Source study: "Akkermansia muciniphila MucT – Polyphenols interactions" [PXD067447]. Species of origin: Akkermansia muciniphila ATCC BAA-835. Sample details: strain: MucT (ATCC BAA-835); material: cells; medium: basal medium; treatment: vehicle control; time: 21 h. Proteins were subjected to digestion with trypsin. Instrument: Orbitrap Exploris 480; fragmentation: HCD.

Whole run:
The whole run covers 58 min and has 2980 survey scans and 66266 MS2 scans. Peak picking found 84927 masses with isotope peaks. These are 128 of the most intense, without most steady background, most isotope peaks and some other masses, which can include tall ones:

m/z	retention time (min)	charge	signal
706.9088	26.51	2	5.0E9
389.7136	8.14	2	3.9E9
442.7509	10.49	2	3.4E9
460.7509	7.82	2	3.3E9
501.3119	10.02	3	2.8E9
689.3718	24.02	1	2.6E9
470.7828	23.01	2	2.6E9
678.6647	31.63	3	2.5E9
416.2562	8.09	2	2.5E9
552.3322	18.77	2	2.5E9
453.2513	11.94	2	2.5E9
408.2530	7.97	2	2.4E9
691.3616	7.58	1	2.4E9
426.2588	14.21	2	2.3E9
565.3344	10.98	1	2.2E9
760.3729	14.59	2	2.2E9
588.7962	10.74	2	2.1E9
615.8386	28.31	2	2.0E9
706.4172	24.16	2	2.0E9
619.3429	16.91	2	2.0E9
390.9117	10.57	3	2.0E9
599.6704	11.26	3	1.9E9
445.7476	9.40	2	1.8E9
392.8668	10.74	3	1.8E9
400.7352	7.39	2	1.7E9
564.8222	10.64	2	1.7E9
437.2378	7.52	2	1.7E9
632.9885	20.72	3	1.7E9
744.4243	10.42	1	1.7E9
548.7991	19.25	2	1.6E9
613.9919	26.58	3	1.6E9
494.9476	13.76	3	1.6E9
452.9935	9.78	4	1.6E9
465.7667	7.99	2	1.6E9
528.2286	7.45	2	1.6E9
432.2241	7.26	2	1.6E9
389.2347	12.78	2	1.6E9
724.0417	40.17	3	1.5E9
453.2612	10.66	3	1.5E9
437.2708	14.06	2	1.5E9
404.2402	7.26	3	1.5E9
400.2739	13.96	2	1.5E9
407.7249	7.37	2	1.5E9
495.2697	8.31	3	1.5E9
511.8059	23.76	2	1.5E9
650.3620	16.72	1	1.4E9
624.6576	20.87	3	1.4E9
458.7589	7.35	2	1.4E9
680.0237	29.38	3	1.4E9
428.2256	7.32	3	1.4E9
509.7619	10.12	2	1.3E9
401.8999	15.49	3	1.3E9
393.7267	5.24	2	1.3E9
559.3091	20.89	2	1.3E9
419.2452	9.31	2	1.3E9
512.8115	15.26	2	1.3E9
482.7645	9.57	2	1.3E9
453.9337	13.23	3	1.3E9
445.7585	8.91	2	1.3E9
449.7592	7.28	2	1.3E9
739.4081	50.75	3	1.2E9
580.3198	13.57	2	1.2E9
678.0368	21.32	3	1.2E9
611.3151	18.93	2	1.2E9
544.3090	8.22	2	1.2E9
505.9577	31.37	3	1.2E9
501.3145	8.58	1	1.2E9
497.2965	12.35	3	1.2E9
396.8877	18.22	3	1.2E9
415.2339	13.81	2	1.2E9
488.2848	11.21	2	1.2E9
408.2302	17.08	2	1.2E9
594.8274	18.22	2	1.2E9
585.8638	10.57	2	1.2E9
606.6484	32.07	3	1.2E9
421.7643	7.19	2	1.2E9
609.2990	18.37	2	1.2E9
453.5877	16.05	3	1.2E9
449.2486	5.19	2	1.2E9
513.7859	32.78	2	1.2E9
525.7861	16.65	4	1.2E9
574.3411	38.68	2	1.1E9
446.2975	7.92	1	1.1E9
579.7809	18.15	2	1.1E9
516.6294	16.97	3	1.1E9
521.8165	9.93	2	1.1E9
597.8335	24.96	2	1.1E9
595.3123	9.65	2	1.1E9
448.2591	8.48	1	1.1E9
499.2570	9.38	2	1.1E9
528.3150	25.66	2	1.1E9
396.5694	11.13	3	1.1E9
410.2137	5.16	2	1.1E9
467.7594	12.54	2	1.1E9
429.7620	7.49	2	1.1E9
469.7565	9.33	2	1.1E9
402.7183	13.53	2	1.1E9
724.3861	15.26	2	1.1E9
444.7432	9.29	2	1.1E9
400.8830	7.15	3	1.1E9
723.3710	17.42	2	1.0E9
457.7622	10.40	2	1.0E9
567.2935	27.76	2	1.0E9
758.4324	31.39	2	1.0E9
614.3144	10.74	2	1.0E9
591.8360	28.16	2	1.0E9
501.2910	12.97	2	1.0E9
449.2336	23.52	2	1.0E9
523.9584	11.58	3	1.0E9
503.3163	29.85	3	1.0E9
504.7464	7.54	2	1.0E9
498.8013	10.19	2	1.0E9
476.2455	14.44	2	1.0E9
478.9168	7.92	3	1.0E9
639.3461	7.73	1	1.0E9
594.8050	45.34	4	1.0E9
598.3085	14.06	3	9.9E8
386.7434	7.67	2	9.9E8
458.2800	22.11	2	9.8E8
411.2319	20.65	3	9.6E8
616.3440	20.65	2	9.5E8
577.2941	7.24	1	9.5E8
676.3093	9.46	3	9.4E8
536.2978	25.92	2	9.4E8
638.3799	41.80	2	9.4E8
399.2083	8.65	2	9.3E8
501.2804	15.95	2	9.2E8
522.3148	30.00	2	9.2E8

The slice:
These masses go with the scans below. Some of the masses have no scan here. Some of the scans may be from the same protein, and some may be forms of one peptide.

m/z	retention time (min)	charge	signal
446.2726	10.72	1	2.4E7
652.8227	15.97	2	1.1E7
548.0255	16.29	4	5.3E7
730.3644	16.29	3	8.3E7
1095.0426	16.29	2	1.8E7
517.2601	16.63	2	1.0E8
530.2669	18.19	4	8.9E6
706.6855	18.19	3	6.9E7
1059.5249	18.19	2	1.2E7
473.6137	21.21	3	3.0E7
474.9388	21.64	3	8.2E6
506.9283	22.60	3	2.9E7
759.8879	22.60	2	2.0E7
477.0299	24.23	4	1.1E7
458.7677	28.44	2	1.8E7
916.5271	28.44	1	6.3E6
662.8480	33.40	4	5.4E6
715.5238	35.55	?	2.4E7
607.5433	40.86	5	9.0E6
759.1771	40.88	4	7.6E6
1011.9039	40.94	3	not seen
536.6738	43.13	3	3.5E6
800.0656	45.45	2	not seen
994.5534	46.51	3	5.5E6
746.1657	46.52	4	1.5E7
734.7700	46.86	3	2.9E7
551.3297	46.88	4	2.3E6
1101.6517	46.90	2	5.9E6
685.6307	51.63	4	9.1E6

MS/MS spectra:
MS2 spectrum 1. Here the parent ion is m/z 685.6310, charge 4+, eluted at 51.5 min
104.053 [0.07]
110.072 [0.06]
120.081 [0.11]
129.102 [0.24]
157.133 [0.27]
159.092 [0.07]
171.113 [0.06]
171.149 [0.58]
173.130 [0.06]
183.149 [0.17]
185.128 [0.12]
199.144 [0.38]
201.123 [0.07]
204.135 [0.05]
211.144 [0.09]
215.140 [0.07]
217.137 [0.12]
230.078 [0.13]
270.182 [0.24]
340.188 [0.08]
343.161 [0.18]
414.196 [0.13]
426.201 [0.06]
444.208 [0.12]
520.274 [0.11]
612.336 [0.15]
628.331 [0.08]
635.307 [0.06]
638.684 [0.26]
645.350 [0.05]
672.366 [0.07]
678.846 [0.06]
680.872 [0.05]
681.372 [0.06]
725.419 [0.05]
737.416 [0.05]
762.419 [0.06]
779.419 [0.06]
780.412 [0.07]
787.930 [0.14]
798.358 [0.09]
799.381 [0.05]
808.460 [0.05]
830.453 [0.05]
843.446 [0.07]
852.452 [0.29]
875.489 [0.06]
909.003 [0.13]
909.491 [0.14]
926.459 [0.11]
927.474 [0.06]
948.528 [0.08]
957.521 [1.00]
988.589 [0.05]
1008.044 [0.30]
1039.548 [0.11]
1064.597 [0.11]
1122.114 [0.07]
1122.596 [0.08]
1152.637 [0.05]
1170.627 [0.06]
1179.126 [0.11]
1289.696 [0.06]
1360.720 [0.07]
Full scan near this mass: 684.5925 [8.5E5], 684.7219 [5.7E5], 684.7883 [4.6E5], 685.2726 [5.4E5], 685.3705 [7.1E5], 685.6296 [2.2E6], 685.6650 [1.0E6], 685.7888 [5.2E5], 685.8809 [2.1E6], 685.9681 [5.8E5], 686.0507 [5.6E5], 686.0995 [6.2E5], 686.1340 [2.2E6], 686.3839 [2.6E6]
Fragment matches: 204.135 is y2, 520.274 is y5, 635.307 is y6, 798.358 is y7, 926.459 is y8, 1039.548 is y9, 1152.637 is y10, 1289.696 is y11, 645.350 is y11^2+, 1360.720 is y12, 680.872 is y12^2+, 737.416 is y13^2+, 787.930 is y14^2+, 852.452 is y15^2+, 909.003 is y16^2+, 957.521 is y17^2+, 638.684 is y17^3+, 1008.044 is y18^2+, 672.366 is y18^3+, 1064.597 is y19^2+, 1122.114 is y20^2+, 1179.126 is y21^2+, 199.144 is b2, 270.182 is b3, 612.336 is b6, 725.419 is b7, 129.102 is y1-H2O, 779.419 is y14-NH3^2+, 843.446 is y15-H2O^2+, 948.528 is y17-H2O^2+, 1170.627 is y21-NH3^2+, 808.460 is b8-H2O, 171.149 is a2, 681.372 is precursor-NH3^4+, 157.133 is AI-CO internal, 171.113 is VA internal, 183.149 is PI-CO internal, 185.128 is AI internal, 211.144 is PI internal, 215.140 is LT internal, 230.078 is ND internal, 340.188 is PIE internal, 343.161 is IND internal, 414.196 is AIND internal, 444.208 is NDLT internal, 110.072 is H immonium
Proposed peptides:
1. VVAINDLTPIETIAHLLKYDSTQGK 99%

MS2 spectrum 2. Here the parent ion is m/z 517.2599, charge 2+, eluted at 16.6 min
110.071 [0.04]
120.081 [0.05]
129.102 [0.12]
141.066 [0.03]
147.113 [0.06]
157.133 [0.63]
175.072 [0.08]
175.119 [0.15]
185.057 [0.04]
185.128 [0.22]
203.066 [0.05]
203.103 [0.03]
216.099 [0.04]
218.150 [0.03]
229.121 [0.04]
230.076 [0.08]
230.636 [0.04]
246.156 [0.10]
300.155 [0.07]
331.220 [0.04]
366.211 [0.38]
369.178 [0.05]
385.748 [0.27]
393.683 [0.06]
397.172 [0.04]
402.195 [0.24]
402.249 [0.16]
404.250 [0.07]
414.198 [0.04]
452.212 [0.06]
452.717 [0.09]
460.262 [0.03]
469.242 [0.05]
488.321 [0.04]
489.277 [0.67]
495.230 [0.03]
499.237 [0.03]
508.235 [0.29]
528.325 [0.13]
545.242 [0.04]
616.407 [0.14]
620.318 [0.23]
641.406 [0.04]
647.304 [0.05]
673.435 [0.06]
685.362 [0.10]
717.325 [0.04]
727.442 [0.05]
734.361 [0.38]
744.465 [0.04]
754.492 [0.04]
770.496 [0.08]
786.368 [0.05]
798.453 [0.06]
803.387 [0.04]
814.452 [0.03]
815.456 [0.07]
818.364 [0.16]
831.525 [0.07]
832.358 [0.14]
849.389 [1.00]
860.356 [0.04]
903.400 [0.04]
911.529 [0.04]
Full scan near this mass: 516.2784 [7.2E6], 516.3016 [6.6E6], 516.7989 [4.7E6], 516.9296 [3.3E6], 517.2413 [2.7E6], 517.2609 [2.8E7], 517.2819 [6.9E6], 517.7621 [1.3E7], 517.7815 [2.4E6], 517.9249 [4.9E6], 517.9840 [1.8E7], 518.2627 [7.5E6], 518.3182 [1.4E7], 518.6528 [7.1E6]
Fragment matches: 175.119 is y1, 246.156 is y2, 402.249 is y4, 489.277 is y5, 620.318 is y6, 734.361 is y7, 849.389 is y8, 185.128 is b2, 300.155 is b3, 414.198 is b4, 545.242 is b5, 832.358 is y8-NH3, 397.172 is b4-NH3, 157.133 is a2, 230.076 is DN internal
Proposed peptides:
1. ALDNMSGVAR 99%
Looks chimeric with: LRTGQEIILPQRK/3 at m/z 517.98, with 147.113 is y1, 528.325 is y4, 641.406 is y5, 685.362 is b6, 754.492 is y6, 911.529 is b8

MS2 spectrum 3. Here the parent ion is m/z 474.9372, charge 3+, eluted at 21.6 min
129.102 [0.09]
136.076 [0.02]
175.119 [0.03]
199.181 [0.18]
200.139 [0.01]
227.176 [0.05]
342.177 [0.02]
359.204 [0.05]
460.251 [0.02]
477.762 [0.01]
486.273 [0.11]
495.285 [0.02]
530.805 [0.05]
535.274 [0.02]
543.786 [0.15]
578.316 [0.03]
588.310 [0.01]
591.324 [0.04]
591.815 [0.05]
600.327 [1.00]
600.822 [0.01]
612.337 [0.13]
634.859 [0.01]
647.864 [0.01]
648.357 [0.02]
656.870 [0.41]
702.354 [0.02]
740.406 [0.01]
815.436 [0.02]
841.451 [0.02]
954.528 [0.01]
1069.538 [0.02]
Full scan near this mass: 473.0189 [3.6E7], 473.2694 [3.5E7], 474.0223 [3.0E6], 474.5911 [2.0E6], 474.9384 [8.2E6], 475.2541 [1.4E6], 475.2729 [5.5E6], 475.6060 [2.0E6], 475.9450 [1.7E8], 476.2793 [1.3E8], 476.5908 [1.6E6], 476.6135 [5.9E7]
Fragment matches: 175.119 is y1, 495.285 is y9^2+, 530.805 is y10^2+, 612.337 is y11^2+, 200.139 is b2, 136.076 is Y immonium
Proposed peptides:
1. AKYAINGFGRIGR 90%

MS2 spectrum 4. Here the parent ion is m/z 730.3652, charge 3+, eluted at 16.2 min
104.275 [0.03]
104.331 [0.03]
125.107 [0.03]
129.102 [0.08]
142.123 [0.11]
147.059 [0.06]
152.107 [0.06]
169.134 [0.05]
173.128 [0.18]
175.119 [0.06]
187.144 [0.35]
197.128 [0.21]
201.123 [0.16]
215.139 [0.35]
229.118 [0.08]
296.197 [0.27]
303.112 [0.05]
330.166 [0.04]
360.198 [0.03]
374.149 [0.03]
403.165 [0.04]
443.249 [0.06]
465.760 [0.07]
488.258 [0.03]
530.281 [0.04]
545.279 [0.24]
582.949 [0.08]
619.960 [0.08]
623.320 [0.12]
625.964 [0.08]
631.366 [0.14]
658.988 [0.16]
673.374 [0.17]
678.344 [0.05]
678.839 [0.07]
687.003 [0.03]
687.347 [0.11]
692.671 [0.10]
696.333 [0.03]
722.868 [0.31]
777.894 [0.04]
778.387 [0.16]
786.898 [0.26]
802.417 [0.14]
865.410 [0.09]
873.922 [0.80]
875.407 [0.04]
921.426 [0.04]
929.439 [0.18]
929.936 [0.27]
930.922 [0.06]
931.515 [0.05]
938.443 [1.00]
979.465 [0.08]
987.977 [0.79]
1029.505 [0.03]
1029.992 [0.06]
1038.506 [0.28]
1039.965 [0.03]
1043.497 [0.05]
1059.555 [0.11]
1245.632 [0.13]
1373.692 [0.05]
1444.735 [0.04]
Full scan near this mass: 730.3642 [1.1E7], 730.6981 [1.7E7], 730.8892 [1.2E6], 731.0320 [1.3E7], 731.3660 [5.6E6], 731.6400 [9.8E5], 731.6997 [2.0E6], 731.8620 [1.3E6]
Fragment matches: 175.119 is y1, 360.198 is y3, 488.258 is y4, 545.279 is y5, 673.374 is y6, 802.417 is y7, 465.760 is y8^2+, 1059.555 is y9, 530.281 is y9^2+, 1245.632 is y10, 623.320 is y10^2+, 1373.692 is y11, 687.347 is y11^2+, 1444.735 is y12, 722.868 is y12^2+, 786.898 is y13^2+, 873.922 is y14^2+, 938.443 is y15^2+, 625.964 is y15^3+, 987.977 is y16^2+, 658.988 is y16^3+, 1038.506 is y17^2+, 692.671 is y17^3+, 215.139 is b2, 443.249 is b4, 678.344 is y11-H2O^2+, 678.839 is y11-NH3^2+, 777.894 is y13-H2O^2+, 778.387 is y13-NH3^2+, 865.410 is y14-NH3^2+, 929.439 is y15-H2O^2+, 929.936 is y15-NH3^2+, 979.465 is y16-NH3^2+, 1029.992 is y17-NH3^2+, 197.128 is b2-H2O, 296.197 is b3-H2O, 187.144 is a2, 173.128 is TV-CO internal, 201.123 is TV internal, 229.118 is VE internal, 303.112 is C(+71.04)Q internal, 330.166 is TVE internal, 374.149 is C(+71.04)QA internal, 403.165 is VEC(+71.04) internal
Proposed peptides:
1. LTVEC(+71.04)QAQWEKEKGQNAR 90%

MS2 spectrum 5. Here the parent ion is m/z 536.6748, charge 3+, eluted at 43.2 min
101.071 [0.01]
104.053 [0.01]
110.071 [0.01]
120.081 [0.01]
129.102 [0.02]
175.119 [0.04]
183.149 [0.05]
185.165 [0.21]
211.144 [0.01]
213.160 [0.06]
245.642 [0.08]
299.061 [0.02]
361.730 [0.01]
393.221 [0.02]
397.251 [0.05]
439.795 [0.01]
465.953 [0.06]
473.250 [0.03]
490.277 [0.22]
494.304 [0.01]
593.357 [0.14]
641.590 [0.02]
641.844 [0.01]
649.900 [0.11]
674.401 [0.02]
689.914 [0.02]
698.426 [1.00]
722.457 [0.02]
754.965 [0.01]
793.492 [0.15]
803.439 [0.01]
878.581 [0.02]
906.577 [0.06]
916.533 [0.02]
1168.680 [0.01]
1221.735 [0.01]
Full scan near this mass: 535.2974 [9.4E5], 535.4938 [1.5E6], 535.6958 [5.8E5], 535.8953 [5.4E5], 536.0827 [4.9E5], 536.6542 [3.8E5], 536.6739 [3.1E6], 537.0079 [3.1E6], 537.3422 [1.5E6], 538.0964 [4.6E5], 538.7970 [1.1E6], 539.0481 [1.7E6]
Fragment matches: 175.119 is y1, 393.221 is y3, 490.277 is y4, 245.642 is y4^2+, 674.401 is y6, 803.439 is y7, 593.357 is y10^2+, 649.900 is y11^2+, 698.426 is y12^2+, 465.953 is y12^3+, 754.965 is y13^2+, 213.160 is b2, 473.250 is y4-NH3, 1168.680 is y10-NH3, 689.914 is y12-NH3^2+, 185.165 is a2, 183.149 is IP-CO internal, 211.144 is IP internal, 722.457 is PILRLE internal, 120.081 is F immonium
Proposed peptides:
1. VIPILRLEAIPFAR 99%

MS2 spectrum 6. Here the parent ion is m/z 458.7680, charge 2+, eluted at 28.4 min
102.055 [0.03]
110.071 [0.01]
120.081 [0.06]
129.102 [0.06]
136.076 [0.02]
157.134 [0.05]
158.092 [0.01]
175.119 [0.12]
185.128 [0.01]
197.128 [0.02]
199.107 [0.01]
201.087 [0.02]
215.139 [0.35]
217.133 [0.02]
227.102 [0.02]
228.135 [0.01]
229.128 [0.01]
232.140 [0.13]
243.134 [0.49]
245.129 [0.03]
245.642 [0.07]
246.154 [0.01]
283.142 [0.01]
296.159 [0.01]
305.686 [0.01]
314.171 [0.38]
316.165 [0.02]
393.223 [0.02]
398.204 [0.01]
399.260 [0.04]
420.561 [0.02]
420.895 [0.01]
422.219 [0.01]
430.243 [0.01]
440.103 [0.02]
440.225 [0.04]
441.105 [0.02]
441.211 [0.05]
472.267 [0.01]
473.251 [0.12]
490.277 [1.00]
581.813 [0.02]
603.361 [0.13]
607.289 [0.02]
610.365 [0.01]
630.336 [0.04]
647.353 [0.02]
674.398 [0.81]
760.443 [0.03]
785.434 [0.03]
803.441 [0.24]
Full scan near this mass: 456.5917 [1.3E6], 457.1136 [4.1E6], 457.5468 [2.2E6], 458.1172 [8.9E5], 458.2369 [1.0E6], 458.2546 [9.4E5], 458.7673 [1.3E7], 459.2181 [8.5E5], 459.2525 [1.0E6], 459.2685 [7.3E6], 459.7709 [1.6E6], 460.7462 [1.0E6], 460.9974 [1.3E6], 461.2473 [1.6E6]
Against scan 5, this peptide measures about 691.48 Da lighter. Recurring here: that scan's y1, y3, y4, y4^2+, y6 and y7.
Fragment matches: 175.119 is y1, 246.154 is y2, 393.223 is y3, 490.277 is y4, 245.642 is y4^2+, 603.361 is y5, 674.398 is y6, 803.441 is y7, 243.134 is b2, 314.171 is b3, 158.092 is y1-NH3, 229.128 is y2-NH3, 472.267 is y4-H2O, 473.251 is y4-NH3, 785.434 is y7-H2O, 296.159 is b3-H2O, 215.139 is a2, 157.134 is AI-CO internal, 185.128 is AI internal, 201.087 is EA internal, 217.133 is PF-CO internal, 245.129 is PF internal, 316.165 is PFA internal, 102.055 is E immonium, 120.081 is F immonium
Proposed peptides:
1. LEAIPFAR 99%

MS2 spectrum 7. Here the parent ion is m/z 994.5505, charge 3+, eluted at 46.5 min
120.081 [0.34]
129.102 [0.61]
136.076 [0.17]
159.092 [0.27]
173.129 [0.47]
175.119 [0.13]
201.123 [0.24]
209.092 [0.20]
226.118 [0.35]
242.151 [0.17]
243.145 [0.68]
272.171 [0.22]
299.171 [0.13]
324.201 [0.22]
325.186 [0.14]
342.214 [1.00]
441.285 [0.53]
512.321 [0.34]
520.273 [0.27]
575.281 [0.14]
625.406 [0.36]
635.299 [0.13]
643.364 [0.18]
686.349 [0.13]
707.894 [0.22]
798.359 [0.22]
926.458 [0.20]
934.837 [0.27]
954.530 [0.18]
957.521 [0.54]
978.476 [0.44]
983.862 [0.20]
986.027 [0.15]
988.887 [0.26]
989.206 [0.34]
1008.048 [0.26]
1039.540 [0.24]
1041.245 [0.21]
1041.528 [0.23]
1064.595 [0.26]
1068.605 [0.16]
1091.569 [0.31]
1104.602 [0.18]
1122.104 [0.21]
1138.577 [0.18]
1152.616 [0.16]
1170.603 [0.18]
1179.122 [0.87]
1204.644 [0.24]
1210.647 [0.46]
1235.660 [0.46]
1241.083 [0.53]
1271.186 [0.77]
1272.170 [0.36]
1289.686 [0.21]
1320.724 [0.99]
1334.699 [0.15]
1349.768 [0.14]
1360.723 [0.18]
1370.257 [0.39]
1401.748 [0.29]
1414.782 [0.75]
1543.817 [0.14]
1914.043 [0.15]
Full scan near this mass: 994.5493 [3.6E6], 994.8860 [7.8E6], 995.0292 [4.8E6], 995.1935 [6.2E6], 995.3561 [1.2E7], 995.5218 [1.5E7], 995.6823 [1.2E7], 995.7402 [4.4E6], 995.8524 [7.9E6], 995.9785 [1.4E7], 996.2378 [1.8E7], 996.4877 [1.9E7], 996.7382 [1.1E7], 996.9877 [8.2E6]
Against scan 1, the neutral mass is about 242.13 Da heavier. Shared peaks include that scan's y10, y11, y12, y17^2+, y18^2+, y19^2+, y20^2+ and y21^2+. Moved by the same mass: that scan's b2 to 441.285 (b4 here), b3 to 512.321 (b5 here).
Fragment matches: 520.273 is y5, 635.299 is y6, 798.359 is y7, 926.458 is y8, 1039.540 is y9, 1152.616 is y10, 1289.686 is y11, 1360.723 is y12, 1914.043 is y17, 957.521 is y17^2+, 1008.048 is y18^2+, 1064.595 is y19^2+, 1122.104 is y20^2+, 1179.122 is y21^2+, 1235.660 is y22^2+, 1271.186 is y23^2+, 1320.724 is y24^2+, 1370.257 is y25^2+, 243.145 is b2, 342.214 is b3, 441.285 is b4, 512.321 is b5, 625.406 is b6, 1068.605 is b10, 129.102 is y1-H2O, 1170.603 is y21-NH3^2+, 226.118 is b2-NH3, 324.201 is b3-H2O, 325.186 is b3-NH3, 988.887 is precursor-NH3^3+, 136.076 is Y immonium
Proposed peptides:
1. NKVVAINDLTPIETIAHLLKYDSTQGK 99%
Looks chimeric with: LQGFEPILLGYDHFLAR/2 at m/z 995.04, with 175.119 is y1, 242.151 is b2, 299.171 is b3, 575.281 is b5, 643.364 is y5, 978.476 is y8, 1091.569 is y9, 1204.644 is y10, 1414.782 is y12

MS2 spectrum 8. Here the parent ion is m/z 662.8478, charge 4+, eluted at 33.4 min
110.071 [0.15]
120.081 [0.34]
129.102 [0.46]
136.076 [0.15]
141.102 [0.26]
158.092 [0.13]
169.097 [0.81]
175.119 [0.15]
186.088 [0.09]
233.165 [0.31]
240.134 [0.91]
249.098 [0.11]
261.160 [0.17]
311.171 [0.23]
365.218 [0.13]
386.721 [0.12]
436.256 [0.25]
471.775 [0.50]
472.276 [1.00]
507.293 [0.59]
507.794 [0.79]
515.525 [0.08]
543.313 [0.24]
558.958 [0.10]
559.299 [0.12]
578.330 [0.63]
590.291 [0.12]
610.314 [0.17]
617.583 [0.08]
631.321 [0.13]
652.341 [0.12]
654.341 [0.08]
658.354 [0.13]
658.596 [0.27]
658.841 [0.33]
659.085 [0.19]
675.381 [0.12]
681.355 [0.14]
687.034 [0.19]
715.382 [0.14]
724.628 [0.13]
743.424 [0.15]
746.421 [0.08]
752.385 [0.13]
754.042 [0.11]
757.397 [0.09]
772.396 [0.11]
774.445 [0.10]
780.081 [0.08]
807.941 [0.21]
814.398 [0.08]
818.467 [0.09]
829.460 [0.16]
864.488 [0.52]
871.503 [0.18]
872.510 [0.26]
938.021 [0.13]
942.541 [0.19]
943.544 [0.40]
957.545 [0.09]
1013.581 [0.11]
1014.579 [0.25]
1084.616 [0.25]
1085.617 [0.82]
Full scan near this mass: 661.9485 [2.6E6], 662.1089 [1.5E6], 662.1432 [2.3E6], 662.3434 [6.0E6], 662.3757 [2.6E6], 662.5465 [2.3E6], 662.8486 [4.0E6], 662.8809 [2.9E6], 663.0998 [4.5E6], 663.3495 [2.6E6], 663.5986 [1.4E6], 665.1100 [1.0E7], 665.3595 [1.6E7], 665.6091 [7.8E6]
Fragment matches: 175.119 is y1, 610.314 is y11^2+, 687.034 is y18^3+, 249.098 is b2, 590.291 is b5, 715.382 is b12^2+, 772.396 is b13^2+, 558.958 is b14^3+, 754.042 is b20^3+, 158.092 is y1-NH3, 658.354 is precursor-H2O^4+, 658.596 is precursor-NH3^4+, 110.071 is H immonium, 658.841 is precursor-NH3^4+ 13C
Proposed peptides:
1. (-17.03)-QHLLDLRDRALDNMSGVARDTLR 90%

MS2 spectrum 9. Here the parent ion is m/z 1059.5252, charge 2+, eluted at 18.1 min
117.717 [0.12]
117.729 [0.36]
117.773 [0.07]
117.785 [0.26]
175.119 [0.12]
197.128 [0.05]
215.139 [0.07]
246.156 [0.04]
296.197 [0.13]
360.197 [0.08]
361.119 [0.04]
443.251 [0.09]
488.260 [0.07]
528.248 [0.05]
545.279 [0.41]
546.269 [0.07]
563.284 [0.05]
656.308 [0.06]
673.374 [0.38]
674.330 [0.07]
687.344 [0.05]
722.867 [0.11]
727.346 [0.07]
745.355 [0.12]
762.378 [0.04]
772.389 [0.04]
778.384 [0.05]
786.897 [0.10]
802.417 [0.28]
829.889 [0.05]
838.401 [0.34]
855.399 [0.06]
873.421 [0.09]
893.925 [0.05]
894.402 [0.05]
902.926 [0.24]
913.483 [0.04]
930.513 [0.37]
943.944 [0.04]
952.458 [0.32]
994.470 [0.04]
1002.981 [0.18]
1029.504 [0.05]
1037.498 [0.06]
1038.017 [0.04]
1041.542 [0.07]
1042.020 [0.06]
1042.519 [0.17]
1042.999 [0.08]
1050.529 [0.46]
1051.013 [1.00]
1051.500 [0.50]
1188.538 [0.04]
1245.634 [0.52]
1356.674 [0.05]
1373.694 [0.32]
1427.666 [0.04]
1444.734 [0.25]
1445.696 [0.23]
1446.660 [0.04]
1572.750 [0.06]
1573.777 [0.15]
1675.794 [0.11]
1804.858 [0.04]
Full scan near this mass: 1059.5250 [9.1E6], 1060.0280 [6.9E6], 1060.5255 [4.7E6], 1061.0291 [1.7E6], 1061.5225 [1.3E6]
Against scan 4, the neutral mass is about 71.04 Da lighter. Recurring here: that scan's y6, y7, y10, y11, y11^2+, y12, y12^2+ and y13^2+. Moved by the same mass, divided by the ion's charge: that scan's y14^2+ to 838.401, y15^2+ to 902.926, y16^2+ to 952.458, y17^2+ to 1002.981.
Fragment matches: 175.119 is y1, 246.156 is y2, 360.197 is y3, 488.260 is y4, 545.279 is y5, 673.374 is y6, 802.417 is y7, 930.513 is y8, 1245.634 is y10, 1373.694 is y11, 687.344 is y11^2+, 1444.734 is y12, 722.867 is y12^2+, 786.897 is y13^2+, 1675.794 is y14, 838.401 is y14^2+, 1804.858 is y15, 902.926 is y15^2+, 952.458 is y16^2+, 1002.981 is y17^2+, 215.139 is b2, 443.251 is b4, 745.355 is b7, 873.421 is b8, 1188.538 is b10, 1573.777 is b13, 913.483 is y8-NH3, 1041.542 is y9-H2O, 1042.519 is y9-NH3, 1356.674 is y11-NH3, 829.889 is y14-NH3^2+, 893.925 is y15-H2O^2+, 894.402 is y15-NH3^2+, 943.944 is y16-NH3^2+, 994.470 is y17-NH3^2+, 197.128 is b2-H2O, 296.197 is b3-H2O, 528.248 is b5-H2O, 656.308 is b6-H2O, 727.346 is b7-H2O, 855.399 is b8-H2O, 1427.666 is b12-H2O, 778.384 is b13-H2O^2+, 1050.529 is precursor-H2O^2+, 1051.013 is precursor-NH3^2+, 361.119 is ECQ internal
Proposed peptides:
1. LTVECQAQWEKEKGQNAR 99%

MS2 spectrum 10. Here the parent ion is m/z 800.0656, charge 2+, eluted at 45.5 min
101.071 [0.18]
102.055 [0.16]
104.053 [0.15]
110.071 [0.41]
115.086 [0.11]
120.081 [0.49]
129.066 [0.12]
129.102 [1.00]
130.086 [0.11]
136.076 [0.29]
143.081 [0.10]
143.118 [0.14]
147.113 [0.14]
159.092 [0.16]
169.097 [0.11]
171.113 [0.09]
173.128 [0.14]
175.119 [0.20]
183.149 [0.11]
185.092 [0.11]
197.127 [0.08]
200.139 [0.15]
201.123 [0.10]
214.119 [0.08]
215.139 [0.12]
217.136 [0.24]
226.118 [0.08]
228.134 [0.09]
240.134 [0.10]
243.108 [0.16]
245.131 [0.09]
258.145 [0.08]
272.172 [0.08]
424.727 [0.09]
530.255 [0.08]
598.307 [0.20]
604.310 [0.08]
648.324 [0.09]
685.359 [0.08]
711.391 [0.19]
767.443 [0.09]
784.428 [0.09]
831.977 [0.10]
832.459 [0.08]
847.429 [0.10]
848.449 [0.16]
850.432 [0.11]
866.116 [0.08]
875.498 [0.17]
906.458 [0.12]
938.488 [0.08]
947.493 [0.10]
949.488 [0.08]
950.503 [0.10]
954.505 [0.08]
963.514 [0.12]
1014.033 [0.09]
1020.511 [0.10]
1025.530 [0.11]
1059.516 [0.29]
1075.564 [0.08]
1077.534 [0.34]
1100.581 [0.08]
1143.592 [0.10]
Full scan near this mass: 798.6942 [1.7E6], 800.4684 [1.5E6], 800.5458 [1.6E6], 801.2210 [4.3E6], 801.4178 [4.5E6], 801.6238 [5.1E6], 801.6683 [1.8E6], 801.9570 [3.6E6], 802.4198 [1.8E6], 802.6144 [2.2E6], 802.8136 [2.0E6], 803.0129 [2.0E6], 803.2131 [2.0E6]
Fragment matches: no ion series assigned
Proposed peptides: no reliable match

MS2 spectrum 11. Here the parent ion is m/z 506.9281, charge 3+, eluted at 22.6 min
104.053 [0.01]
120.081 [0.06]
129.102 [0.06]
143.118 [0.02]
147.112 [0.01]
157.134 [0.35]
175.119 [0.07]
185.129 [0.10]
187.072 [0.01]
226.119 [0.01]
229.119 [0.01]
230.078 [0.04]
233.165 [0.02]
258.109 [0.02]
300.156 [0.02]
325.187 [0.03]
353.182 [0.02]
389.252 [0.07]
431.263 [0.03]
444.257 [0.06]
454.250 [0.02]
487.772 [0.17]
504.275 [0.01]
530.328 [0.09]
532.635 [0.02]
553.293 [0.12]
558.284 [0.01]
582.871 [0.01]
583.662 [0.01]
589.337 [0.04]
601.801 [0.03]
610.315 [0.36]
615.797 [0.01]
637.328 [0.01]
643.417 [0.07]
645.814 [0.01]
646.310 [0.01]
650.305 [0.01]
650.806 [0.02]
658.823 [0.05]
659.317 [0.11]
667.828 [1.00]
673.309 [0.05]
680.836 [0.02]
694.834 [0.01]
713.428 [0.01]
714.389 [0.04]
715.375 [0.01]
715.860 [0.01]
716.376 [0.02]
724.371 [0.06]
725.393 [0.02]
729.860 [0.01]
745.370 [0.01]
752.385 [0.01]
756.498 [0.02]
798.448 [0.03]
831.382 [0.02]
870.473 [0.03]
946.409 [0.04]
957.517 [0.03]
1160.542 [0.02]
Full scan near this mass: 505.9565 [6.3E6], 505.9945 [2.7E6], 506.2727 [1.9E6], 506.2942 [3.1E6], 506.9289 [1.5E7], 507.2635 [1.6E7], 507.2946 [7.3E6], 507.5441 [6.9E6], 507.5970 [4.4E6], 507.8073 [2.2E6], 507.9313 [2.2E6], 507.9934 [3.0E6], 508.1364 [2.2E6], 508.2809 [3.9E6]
Compared with scan 2, this peptide measures about 485.26 Da heavier. Shared peaks include scan 2's b2, b3 and y1.
Fragment matches: 175.119 is y1, 389.252 is y3, 504.275 is y4, 444.257 is y8^2+, 487.772 is y9^2+, 553.293 is y10^2+, 610.315 is y11^2+, 667.828 is y12^2+, 724.371 is y13^2+, 185.129 is b2, 300.156 is b3, 714.389 is y6-NH3, 870.473 is y8-NH3, 957.517 is y9-NH3, 601.801 is y11-NH3^2+, 658.823 is y12-H2O^2+, 659.317 is y12-NH3^2+, 715.860 is y13-NH3^2+, 157.134 is a2, 229.119 is LD internal, 230.078 is DN internal, 104.053 is M immonium
Proposed peptides:
1. ALDNMSGVARDTLR 99%
Looks chimeric with: EGALIVANVK/2 at m/z 507.30, with 147.112 is y1, 187.072 is b2, 258.109 is b3, 431.263 is y4, 530.328 is y5, 643.417 is y6, 756.498 is y7

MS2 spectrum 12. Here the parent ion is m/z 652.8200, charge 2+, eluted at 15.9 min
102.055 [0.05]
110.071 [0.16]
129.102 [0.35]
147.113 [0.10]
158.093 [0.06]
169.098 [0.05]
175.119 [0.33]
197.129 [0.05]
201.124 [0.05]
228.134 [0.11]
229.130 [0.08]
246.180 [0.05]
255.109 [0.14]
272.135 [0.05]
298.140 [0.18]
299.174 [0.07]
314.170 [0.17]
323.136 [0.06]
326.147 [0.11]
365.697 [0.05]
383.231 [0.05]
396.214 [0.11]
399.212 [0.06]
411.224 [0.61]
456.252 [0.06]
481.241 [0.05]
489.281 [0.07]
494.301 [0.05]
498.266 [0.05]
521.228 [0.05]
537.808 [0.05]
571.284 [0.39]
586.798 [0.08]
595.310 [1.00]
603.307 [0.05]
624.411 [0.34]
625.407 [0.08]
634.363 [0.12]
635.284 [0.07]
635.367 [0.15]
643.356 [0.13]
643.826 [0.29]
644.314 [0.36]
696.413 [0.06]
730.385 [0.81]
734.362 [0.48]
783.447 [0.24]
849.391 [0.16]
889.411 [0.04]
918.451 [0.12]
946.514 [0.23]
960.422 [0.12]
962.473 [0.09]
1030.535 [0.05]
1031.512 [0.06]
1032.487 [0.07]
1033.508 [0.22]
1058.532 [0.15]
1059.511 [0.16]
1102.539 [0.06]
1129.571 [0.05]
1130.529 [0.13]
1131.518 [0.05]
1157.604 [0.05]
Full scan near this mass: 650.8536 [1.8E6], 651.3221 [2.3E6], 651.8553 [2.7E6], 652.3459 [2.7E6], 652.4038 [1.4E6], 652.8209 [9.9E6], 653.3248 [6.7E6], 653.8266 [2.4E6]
Against scan 2, the neutral mass is about 271.12 Da heavier. Recurring here: that scan's y1, y5, y7 and y8. Moved by the same mass: scan 2's b2 to 456.252 (b4 here), b3 to 571.284 (b5 here).
Fragment matches: 175.119 is y1, 489.281 is y5, 734.362 is y7, 849.391 is y8, 962.473 is y9, 1033.508 is y10, 595.310 is y11^2+, 272.135 is b2, 456.252 is b4, 571.284 is b5, 960.422 is b9, 1130.529 is b11, 158.093 is y1-NH3, 229.130 is y2-NH3, 586.798 is y11-NH3^2+, 255.109 is b2-NH3, 326.147 is b3-NH3, 1102.539 is a11, 644.314 is precursor-NH3^2+, 228.134 is GVA internal
Proposed peptides:
1. DRALDNMSGVAR 90%

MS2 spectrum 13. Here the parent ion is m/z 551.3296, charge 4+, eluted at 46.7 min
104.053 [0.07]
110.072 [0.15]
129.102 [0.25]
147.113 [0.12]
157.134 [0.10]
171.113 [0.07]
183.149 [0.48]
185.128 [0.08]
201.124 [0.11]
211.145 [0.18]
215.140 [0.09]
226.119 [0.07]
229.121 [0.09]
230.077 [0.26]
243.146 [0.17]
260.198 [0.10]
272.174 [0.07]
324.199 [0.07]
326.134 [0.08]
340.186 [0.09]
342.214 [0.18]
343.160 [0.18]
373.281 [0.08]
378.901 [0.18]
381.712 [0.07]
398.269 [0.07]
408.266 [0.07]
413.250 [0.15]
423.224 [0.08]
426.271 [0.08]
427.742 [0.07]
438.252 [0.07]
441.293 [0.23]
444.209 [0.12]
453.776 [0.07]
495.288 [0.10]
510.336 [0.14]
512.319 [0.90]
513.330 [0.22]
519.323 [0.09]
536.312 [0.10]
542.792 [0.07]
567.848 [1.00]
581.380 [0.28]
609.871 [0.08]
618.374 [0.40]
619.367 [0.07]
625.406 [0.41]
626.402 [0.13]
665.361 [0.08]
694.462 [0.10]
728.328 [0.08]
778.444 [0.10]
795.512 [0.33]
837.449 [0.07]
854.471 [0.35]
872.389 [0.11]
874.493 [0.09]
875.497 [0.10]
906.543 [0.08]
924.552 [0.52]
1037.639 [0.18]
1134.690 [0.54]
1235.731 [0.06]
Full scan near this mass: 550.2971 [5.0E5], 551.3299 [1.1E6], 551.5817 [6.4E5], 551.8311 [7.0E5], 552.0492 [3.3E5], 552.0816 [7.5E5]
Relative to scan 7, this peptide measures about 779.34 Da lighter. Shared peaks include scan 7's b2, b3, b5 and b6. Shifted by that mass: scan 7's y8 to 147.113 (y1 here), y9 to 260.198 (y2 here), y10 to 373.281 (y3 here), y11 to 510.336 (y4 here), y12 to 581.380 (y5 here).
Fragment matches: 147.113 is y1, 260.198 is y2, 373.281 is y3, 510.336 is y4, 581.380 is y5, 694.462 is y6, 795.512 is y7, 924.552 is y8, 1037.639 is y9, 519.323 is y9^2+, 1134.690 is y10, 567.848 is y10^2+, 378.901 is y10^3+, 1235.731 is y11, 618.374 is y11^2+, 243.146 is b2, 342.214 is b3, 512.319 is b5, 625.406 is b6, 854.471 is b8, 427.742 is b8^2+, 129.102 is y1-H2O, 906.543 is y8-H2O, 453.776 is y8-H2O^2+, 226.119 is b2-NH3, 324.199 is b3-H2O, 495.288 is b5-NH3, 837.449 is b8-NH3, 157.134 is AI-CO internal, 171.113 is VA internal, 183.149 is PI-CO internal, 185.128 is AI internal, 201.124 is DL-CO internal, 211.145 is PI internal, 215.140 is LT internal, 229.121 is DL internal, 230.077 is ND internal, 340.186 is PIE internal, 343.160 is IND internal, 444.209 is NDLT internal, 110.072 is H immonium
Proposed peptides:
1. NKVVAINDLTPIETIAHLLK 99%

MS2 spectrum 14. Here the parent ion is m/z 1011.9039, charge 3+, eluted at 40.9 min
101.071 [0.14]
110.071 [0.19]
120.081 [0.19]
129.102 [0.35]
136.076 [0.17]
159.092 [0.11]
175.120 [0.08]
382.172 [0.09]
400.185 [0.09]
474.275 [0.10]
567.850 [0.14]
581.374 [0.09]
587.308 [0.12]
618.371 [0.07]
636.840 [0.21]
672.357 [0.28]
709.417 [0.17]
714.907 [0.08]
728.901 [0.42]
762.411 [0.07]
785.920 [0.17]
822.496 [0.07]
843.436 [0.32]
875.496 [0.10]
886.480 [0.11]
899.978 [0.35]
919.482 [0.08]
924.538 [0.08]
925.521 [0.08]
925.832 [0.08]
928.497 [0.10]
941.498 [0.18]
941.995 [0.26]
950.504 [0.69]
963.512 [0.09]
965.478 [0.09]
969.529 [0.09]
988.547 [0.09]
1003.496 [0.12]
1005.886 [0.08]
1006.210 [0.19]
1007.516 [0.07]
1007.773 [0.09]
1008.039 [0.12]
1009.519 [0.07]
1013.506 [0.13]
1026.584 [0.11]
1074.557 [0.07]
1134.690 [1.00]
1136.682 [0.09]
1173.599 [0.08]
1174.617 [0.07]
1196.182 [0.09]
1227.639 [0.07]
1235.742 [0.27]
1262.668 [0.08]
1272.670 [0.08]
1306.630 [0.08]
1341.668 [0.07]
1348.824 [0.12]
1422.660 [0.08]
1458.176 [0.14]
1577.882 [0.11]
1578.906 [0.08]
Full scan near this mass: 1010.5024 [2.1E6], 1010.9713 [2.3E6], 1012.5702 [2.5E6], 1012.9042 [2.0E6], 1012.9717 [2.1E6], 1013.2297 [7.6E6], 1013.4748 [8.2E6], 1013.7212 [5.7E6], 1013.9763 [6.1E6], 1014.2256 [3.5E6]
Against scan 13, this peptide measures about 831.40 Da heavier. Shared peaks include that scan's y5, y8, y10, y10^2+, y11 and y11^2+. Shifted by that mass, divided by the ion's charge: that scan's b2 to 1074.557 (b9 here), b3 to 1173.599 (b10 here), b8^2+ to 843.436 (b15^2+ here).
Fragment matches: 581.374 is y5, 924.538 is y8, 1134.690 is y10, 567.850 is y10^2+, 1235.742 is y11, 618.371 is y11^2+, 1348.824 is y12, 1577.882 is y14, 1074.557 is b9, 1173.599 is b10, 587.308 is b10^2+, 1272.670 is b11, 636.840 is b11^2+, 672.357 is b12^2+, 728.901 is b13^2+, 785.920 is b14^2+, 843.436 is b15^2+, 899.978 is b16^2+, 950.504 is b17^2+, 1262.668 is b23^2+, 129.102 is y1-H2O, 941.498 is b17-H2O^2+, 941.995 is b17-NH3^2+, 1005.886 is precursor-H2O^3+, 1006.210 is precursor-NH3^3+, 110.071 is H immonium
Proposed peptides:
1. AMSKEERNKVVAINDLTPIETIAHLLK 90%

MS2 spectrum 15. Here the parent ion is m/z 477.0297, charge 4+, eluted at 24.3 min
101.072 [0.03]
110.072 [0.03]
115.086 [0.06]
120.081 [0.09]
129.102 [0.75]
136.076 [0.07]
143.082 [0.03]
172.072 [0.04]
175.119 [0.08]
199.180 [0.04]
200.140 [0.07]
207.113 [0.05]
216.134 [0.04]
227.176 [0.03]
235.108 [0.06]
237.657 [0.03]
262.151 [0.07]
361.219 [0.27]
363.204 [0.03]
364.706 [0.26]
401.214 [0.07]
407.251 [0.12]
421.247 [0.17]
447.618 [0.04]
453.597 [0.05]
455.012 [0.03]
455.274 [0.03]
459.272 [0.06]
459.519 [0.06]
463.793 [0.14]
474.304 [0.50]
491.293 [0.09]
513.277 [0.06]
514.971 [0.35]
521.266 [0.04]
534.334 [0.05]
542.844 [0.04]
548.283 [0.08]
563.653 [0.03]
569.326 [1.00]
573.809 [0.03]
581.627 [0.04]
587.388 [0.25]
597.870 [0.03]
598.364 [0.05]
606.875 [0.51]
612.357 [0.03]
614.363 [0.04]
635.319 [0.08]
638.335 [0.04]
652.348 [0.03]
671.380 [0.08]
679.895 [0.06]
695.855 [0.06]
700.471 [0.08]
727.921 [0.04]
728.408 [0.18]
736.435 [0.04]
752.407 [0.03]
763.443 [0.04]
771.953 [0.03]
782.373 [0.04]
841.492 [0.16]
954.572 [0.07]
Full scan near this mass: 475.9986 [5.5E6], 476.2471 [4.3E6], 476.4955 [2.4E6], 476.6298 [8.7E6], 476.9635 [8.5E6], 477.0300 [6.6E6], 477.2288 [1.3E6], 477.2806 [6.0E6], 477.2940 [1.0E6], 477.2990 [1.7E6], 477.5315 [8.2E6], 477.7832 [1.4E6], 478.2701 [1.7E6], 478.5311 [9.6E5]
Compared with scan 3, the neutral mass is about 482.30 Da heavier. Shared peaks include scan 3's b2 and y1. Shifted by that mass, divided by the ion's charge: scan 3's y9^2+ to 736.435 (y13^2+ here), y10^2+ to 771.953 (y14^2+ here).
Fragment matches: 175.119 is y1, 679.895 is y12^2+, 453.597 is y12^3+, 736.435 is y13^2+, 491.293 is y13^3+, 771.953 is y14^2+, 514.971 is y14^3+, 569.326 is y15^3+, 459.272 is y16^4+, 200.140 is b2, 363.204 is b3, 614.363 is y11-NH3^2+, 671.380 is y12-NH3^2+, 727.921 is y13-NH3^2+, 763.443 is y14-NH3^2+, 120.081 is F immonium, 136.076 is Y immonium, 459.519 is y16^4+ 13C
Proposed peptides:
1. AKYAINGFGRIGRNVLR 90%
Looks chimeric with: SKQRLDILLVSR/3 at m/z 476.63, with 216.134 is b2, 262.151 is y2, 361.219 is y3, 474.304 is y4, 587.388 is y5, 700.471 is y6, 728.408 is b6, 841.492 is b7, 954.572 is b8

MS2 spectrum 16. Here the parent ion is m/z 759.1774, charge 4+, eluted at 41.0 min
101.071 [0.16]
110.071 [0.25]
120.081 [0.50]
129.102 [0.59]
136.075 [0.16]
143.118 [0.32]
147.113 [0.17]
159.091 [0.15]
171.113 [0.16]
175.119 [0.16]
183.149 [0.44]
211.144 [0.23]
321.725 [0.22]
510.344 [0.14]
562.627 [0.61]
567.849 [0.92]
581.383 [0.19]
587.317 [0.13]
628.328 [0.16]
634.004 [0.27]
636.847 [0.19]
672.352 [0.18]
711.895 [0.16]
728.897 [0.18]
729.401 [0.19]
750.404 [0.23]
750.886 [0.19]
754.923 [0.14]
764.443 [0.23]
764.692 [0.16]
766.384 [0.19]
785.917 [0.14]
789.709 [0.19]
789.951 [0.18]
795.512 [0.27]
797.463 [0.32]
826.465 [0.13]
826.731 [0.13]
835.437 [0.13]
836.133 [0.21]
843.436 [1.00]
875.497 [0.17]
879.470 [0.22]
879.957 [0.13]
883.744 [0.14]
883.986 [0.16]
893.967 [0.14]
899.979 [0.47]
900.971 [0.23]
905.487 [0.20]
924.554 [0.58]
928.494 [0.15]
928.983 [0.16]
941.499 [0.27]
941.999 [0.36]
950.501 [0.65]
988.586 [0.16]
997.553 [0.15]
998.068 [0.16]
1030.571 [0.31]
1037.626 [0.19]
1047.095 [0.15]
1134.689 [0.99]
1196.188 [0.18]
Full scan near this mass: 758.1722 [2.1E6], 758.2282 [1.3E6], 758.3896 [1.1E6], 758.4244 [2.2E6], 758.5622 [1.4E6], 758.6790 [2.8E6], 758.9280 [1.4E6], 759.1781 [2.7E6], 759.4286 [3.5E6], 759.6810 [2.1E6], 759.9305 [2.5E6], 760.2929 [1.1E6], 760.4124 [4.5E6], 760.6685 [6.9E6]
Same neutral mass as scan 14, in a different charge state and at about the same time. Recurring here: that scan's b14^2+, b15^2+, b16^2+, b17^2+, y5, y8, y10 and y10^2+.
Fragment matches: 147.113 is y1, 510.344 is y4, 581.383 is y5, 795.512 is y7, 924.554 is y8, 1037.626 is y9, 1134.689 is y10, 567.849 is y10^2+, 587.317 is b10^2+, 636.847 is b11^2+, 672.352 is b12^2+, 728.897 is b13^2+, 785.917 is b14^2+, 843.436 is b15^2+, 562.627 is b15^3+, 899.979 is b16^2+, 950.501 is b17^2+, 634.004 is b17^3+, 129.102 is y1-H2O, 628.328 is b11-NH3^2+, 941.499 is b17-H2O^2+, 941.999 is b17-NH3^2+, 754.923 is precursor-NH3^4+, 143.118 is VA-CO internal, 171.113 is VA internal, 183.149 is PI-CO internal, 211.144 is PI internal, 110.071 is H immonium, 729.401 is b13^2+ 13C
Proposed peptides:
1. AMSKEERNKVVAINDLTPIETIAHLLK 99%

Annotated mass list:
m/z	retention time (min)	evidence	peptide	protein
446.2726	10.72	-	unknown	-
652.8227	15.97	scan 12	DRALDNMSGVAR	Molecular chaperone DnaK (A0AAX0WNB7)
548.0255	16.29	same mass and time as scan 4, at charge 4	LTVEC(+71.04)QAQWEKEKGQNAR	Molecular chaperone DnaK (A0AAX0WNB7)
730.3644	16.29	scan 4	LTVEC(+71.04)QAQWEKEKGQNAR	Molecular chaperone DnaK (A0AAX0WNB7)
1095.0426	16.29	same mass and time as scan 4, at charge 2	LTVEC(+71.04)QAQWEKEKGQNAR	Molecular chaperone DnaK (A0AAX0WNB7)
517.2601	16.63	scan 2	ALDNMSGVAR	Molecular chaperone DnaK (A0AAX0WNB7)
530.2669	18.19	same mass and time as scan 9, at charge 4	LTVECQAQWEKEKGQNAR	Molecular chaperone DnaK (A0AAX0WNB7)
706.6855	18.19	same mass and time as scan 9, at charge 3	LTVECQAQWEKEKGQNAR	Molecular chaperone DnaK (A0AAX0WNB7)
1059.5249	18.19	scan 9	LTVECQAQWEKEKGQNAR	Molecular chaperone DnaK (A0AAX0WNB7)
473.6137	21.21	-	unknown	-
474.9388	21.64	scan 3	AKYAINGFGRIGR	Glyceraldehyde-3-phosphate dehydrogenase (B2UKW7)
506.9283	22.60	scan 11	ALDNMSGVARDTLR	Molecular chaperone DnaK (A0AAX0WNB7)
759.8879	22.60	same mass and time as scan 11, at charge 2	ALDNMSGVARDTLR	Molecular chaperone DnaK (A0AAX0WNB7)
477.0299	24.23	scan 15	AKYAINGFGRIGRNVLR	Glyceraldehyde-3-phosphate dehydrogenase (B2UKW7)
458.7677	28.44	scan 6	LEAIPFAR	Molecular chaperone DnaK (A0AAX0WNB7)
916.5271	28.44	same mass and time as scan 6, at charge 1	LEAIPFAR	Molecular chaperone DnaK (A0AAX0WNB7)
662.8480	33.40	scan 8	(-17.03)-QHLLDLRDRALDNMSGVARDTLR	Molecular chaperone DnaK (A0AAX0WNB7)
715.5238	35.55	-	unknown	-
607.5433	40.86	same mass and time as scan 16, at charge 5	AMSKEERNKVVAINDLTPIETIAHLLK	Glyceraldehyde-3-phosphate dehydrogenase (B2UKW7)
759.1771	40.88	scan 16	AMSKEERNKVVAINDLTPIETIAHLLK	Glyceraldehyde-3-phosphate dehydrogenase (B2UKW7)
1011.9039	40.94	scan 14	AMSKEERNKVVAINDLTPIETIAHLLK	Glyceraldehyde-3-phosphate dehydrogenase (B2UKW7)
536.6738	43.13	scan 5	VIPILRLEAIPFAR	Molecular chaperone DnaK (A0AAX0WNB7)
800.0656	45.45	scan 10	unknown	-
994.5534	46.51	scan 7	NKVVAINDLTPIETIAHLLKYDSTQGK	Glyceraldehyde-3-phosphate dehydrogenase (B2UKW7)
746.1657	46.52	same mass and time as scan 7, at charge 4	NKVVAINDLTPIETIAHLLKYDSTQGK	Glyceraldehyde-3-phosphate dehydrogenase (B2UKW7)
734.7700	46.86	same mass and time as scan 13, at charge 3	NKVVAINDLTPIETIAHLLK	Glyceraldehyde-3-phosphate dehydrogenase (B2UKW7)
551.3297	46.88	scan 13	NKVVAINDLTPIETIAHLLK	Glyceraldehyde-3-phosphate dehydrogenase (B2UKW7)
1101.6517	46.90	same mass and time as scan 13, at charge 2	NKVVAINDLTPIETIAHLLK	Glyceraldehyde-3-phosphate dehydrogenase (B2UKW7)
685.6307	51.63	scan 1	VVAINDLTPIETIAHLLKYDSTQGK	Glyceraldehyde-3-phosphate dehydrogenase (B2UKW7)

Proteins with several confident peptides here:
- Scans 1, 3, 7, 13, 14, 15 and 16: 6 peptides of Glyceraldehyde-3-phosphate dehydrogenase (Amuc_1417, B2UKW7). These scans cover residues 2-52 of its 341 residues.
- Scans 2, 4, 5, 6, 8, 9, 11 and 12: 7 peptides of Molecular chaperone DnaK (CXT95_01490, A0AAX0WNB7). These scans cover residues 131-153 and 216-247 of its 274 residues.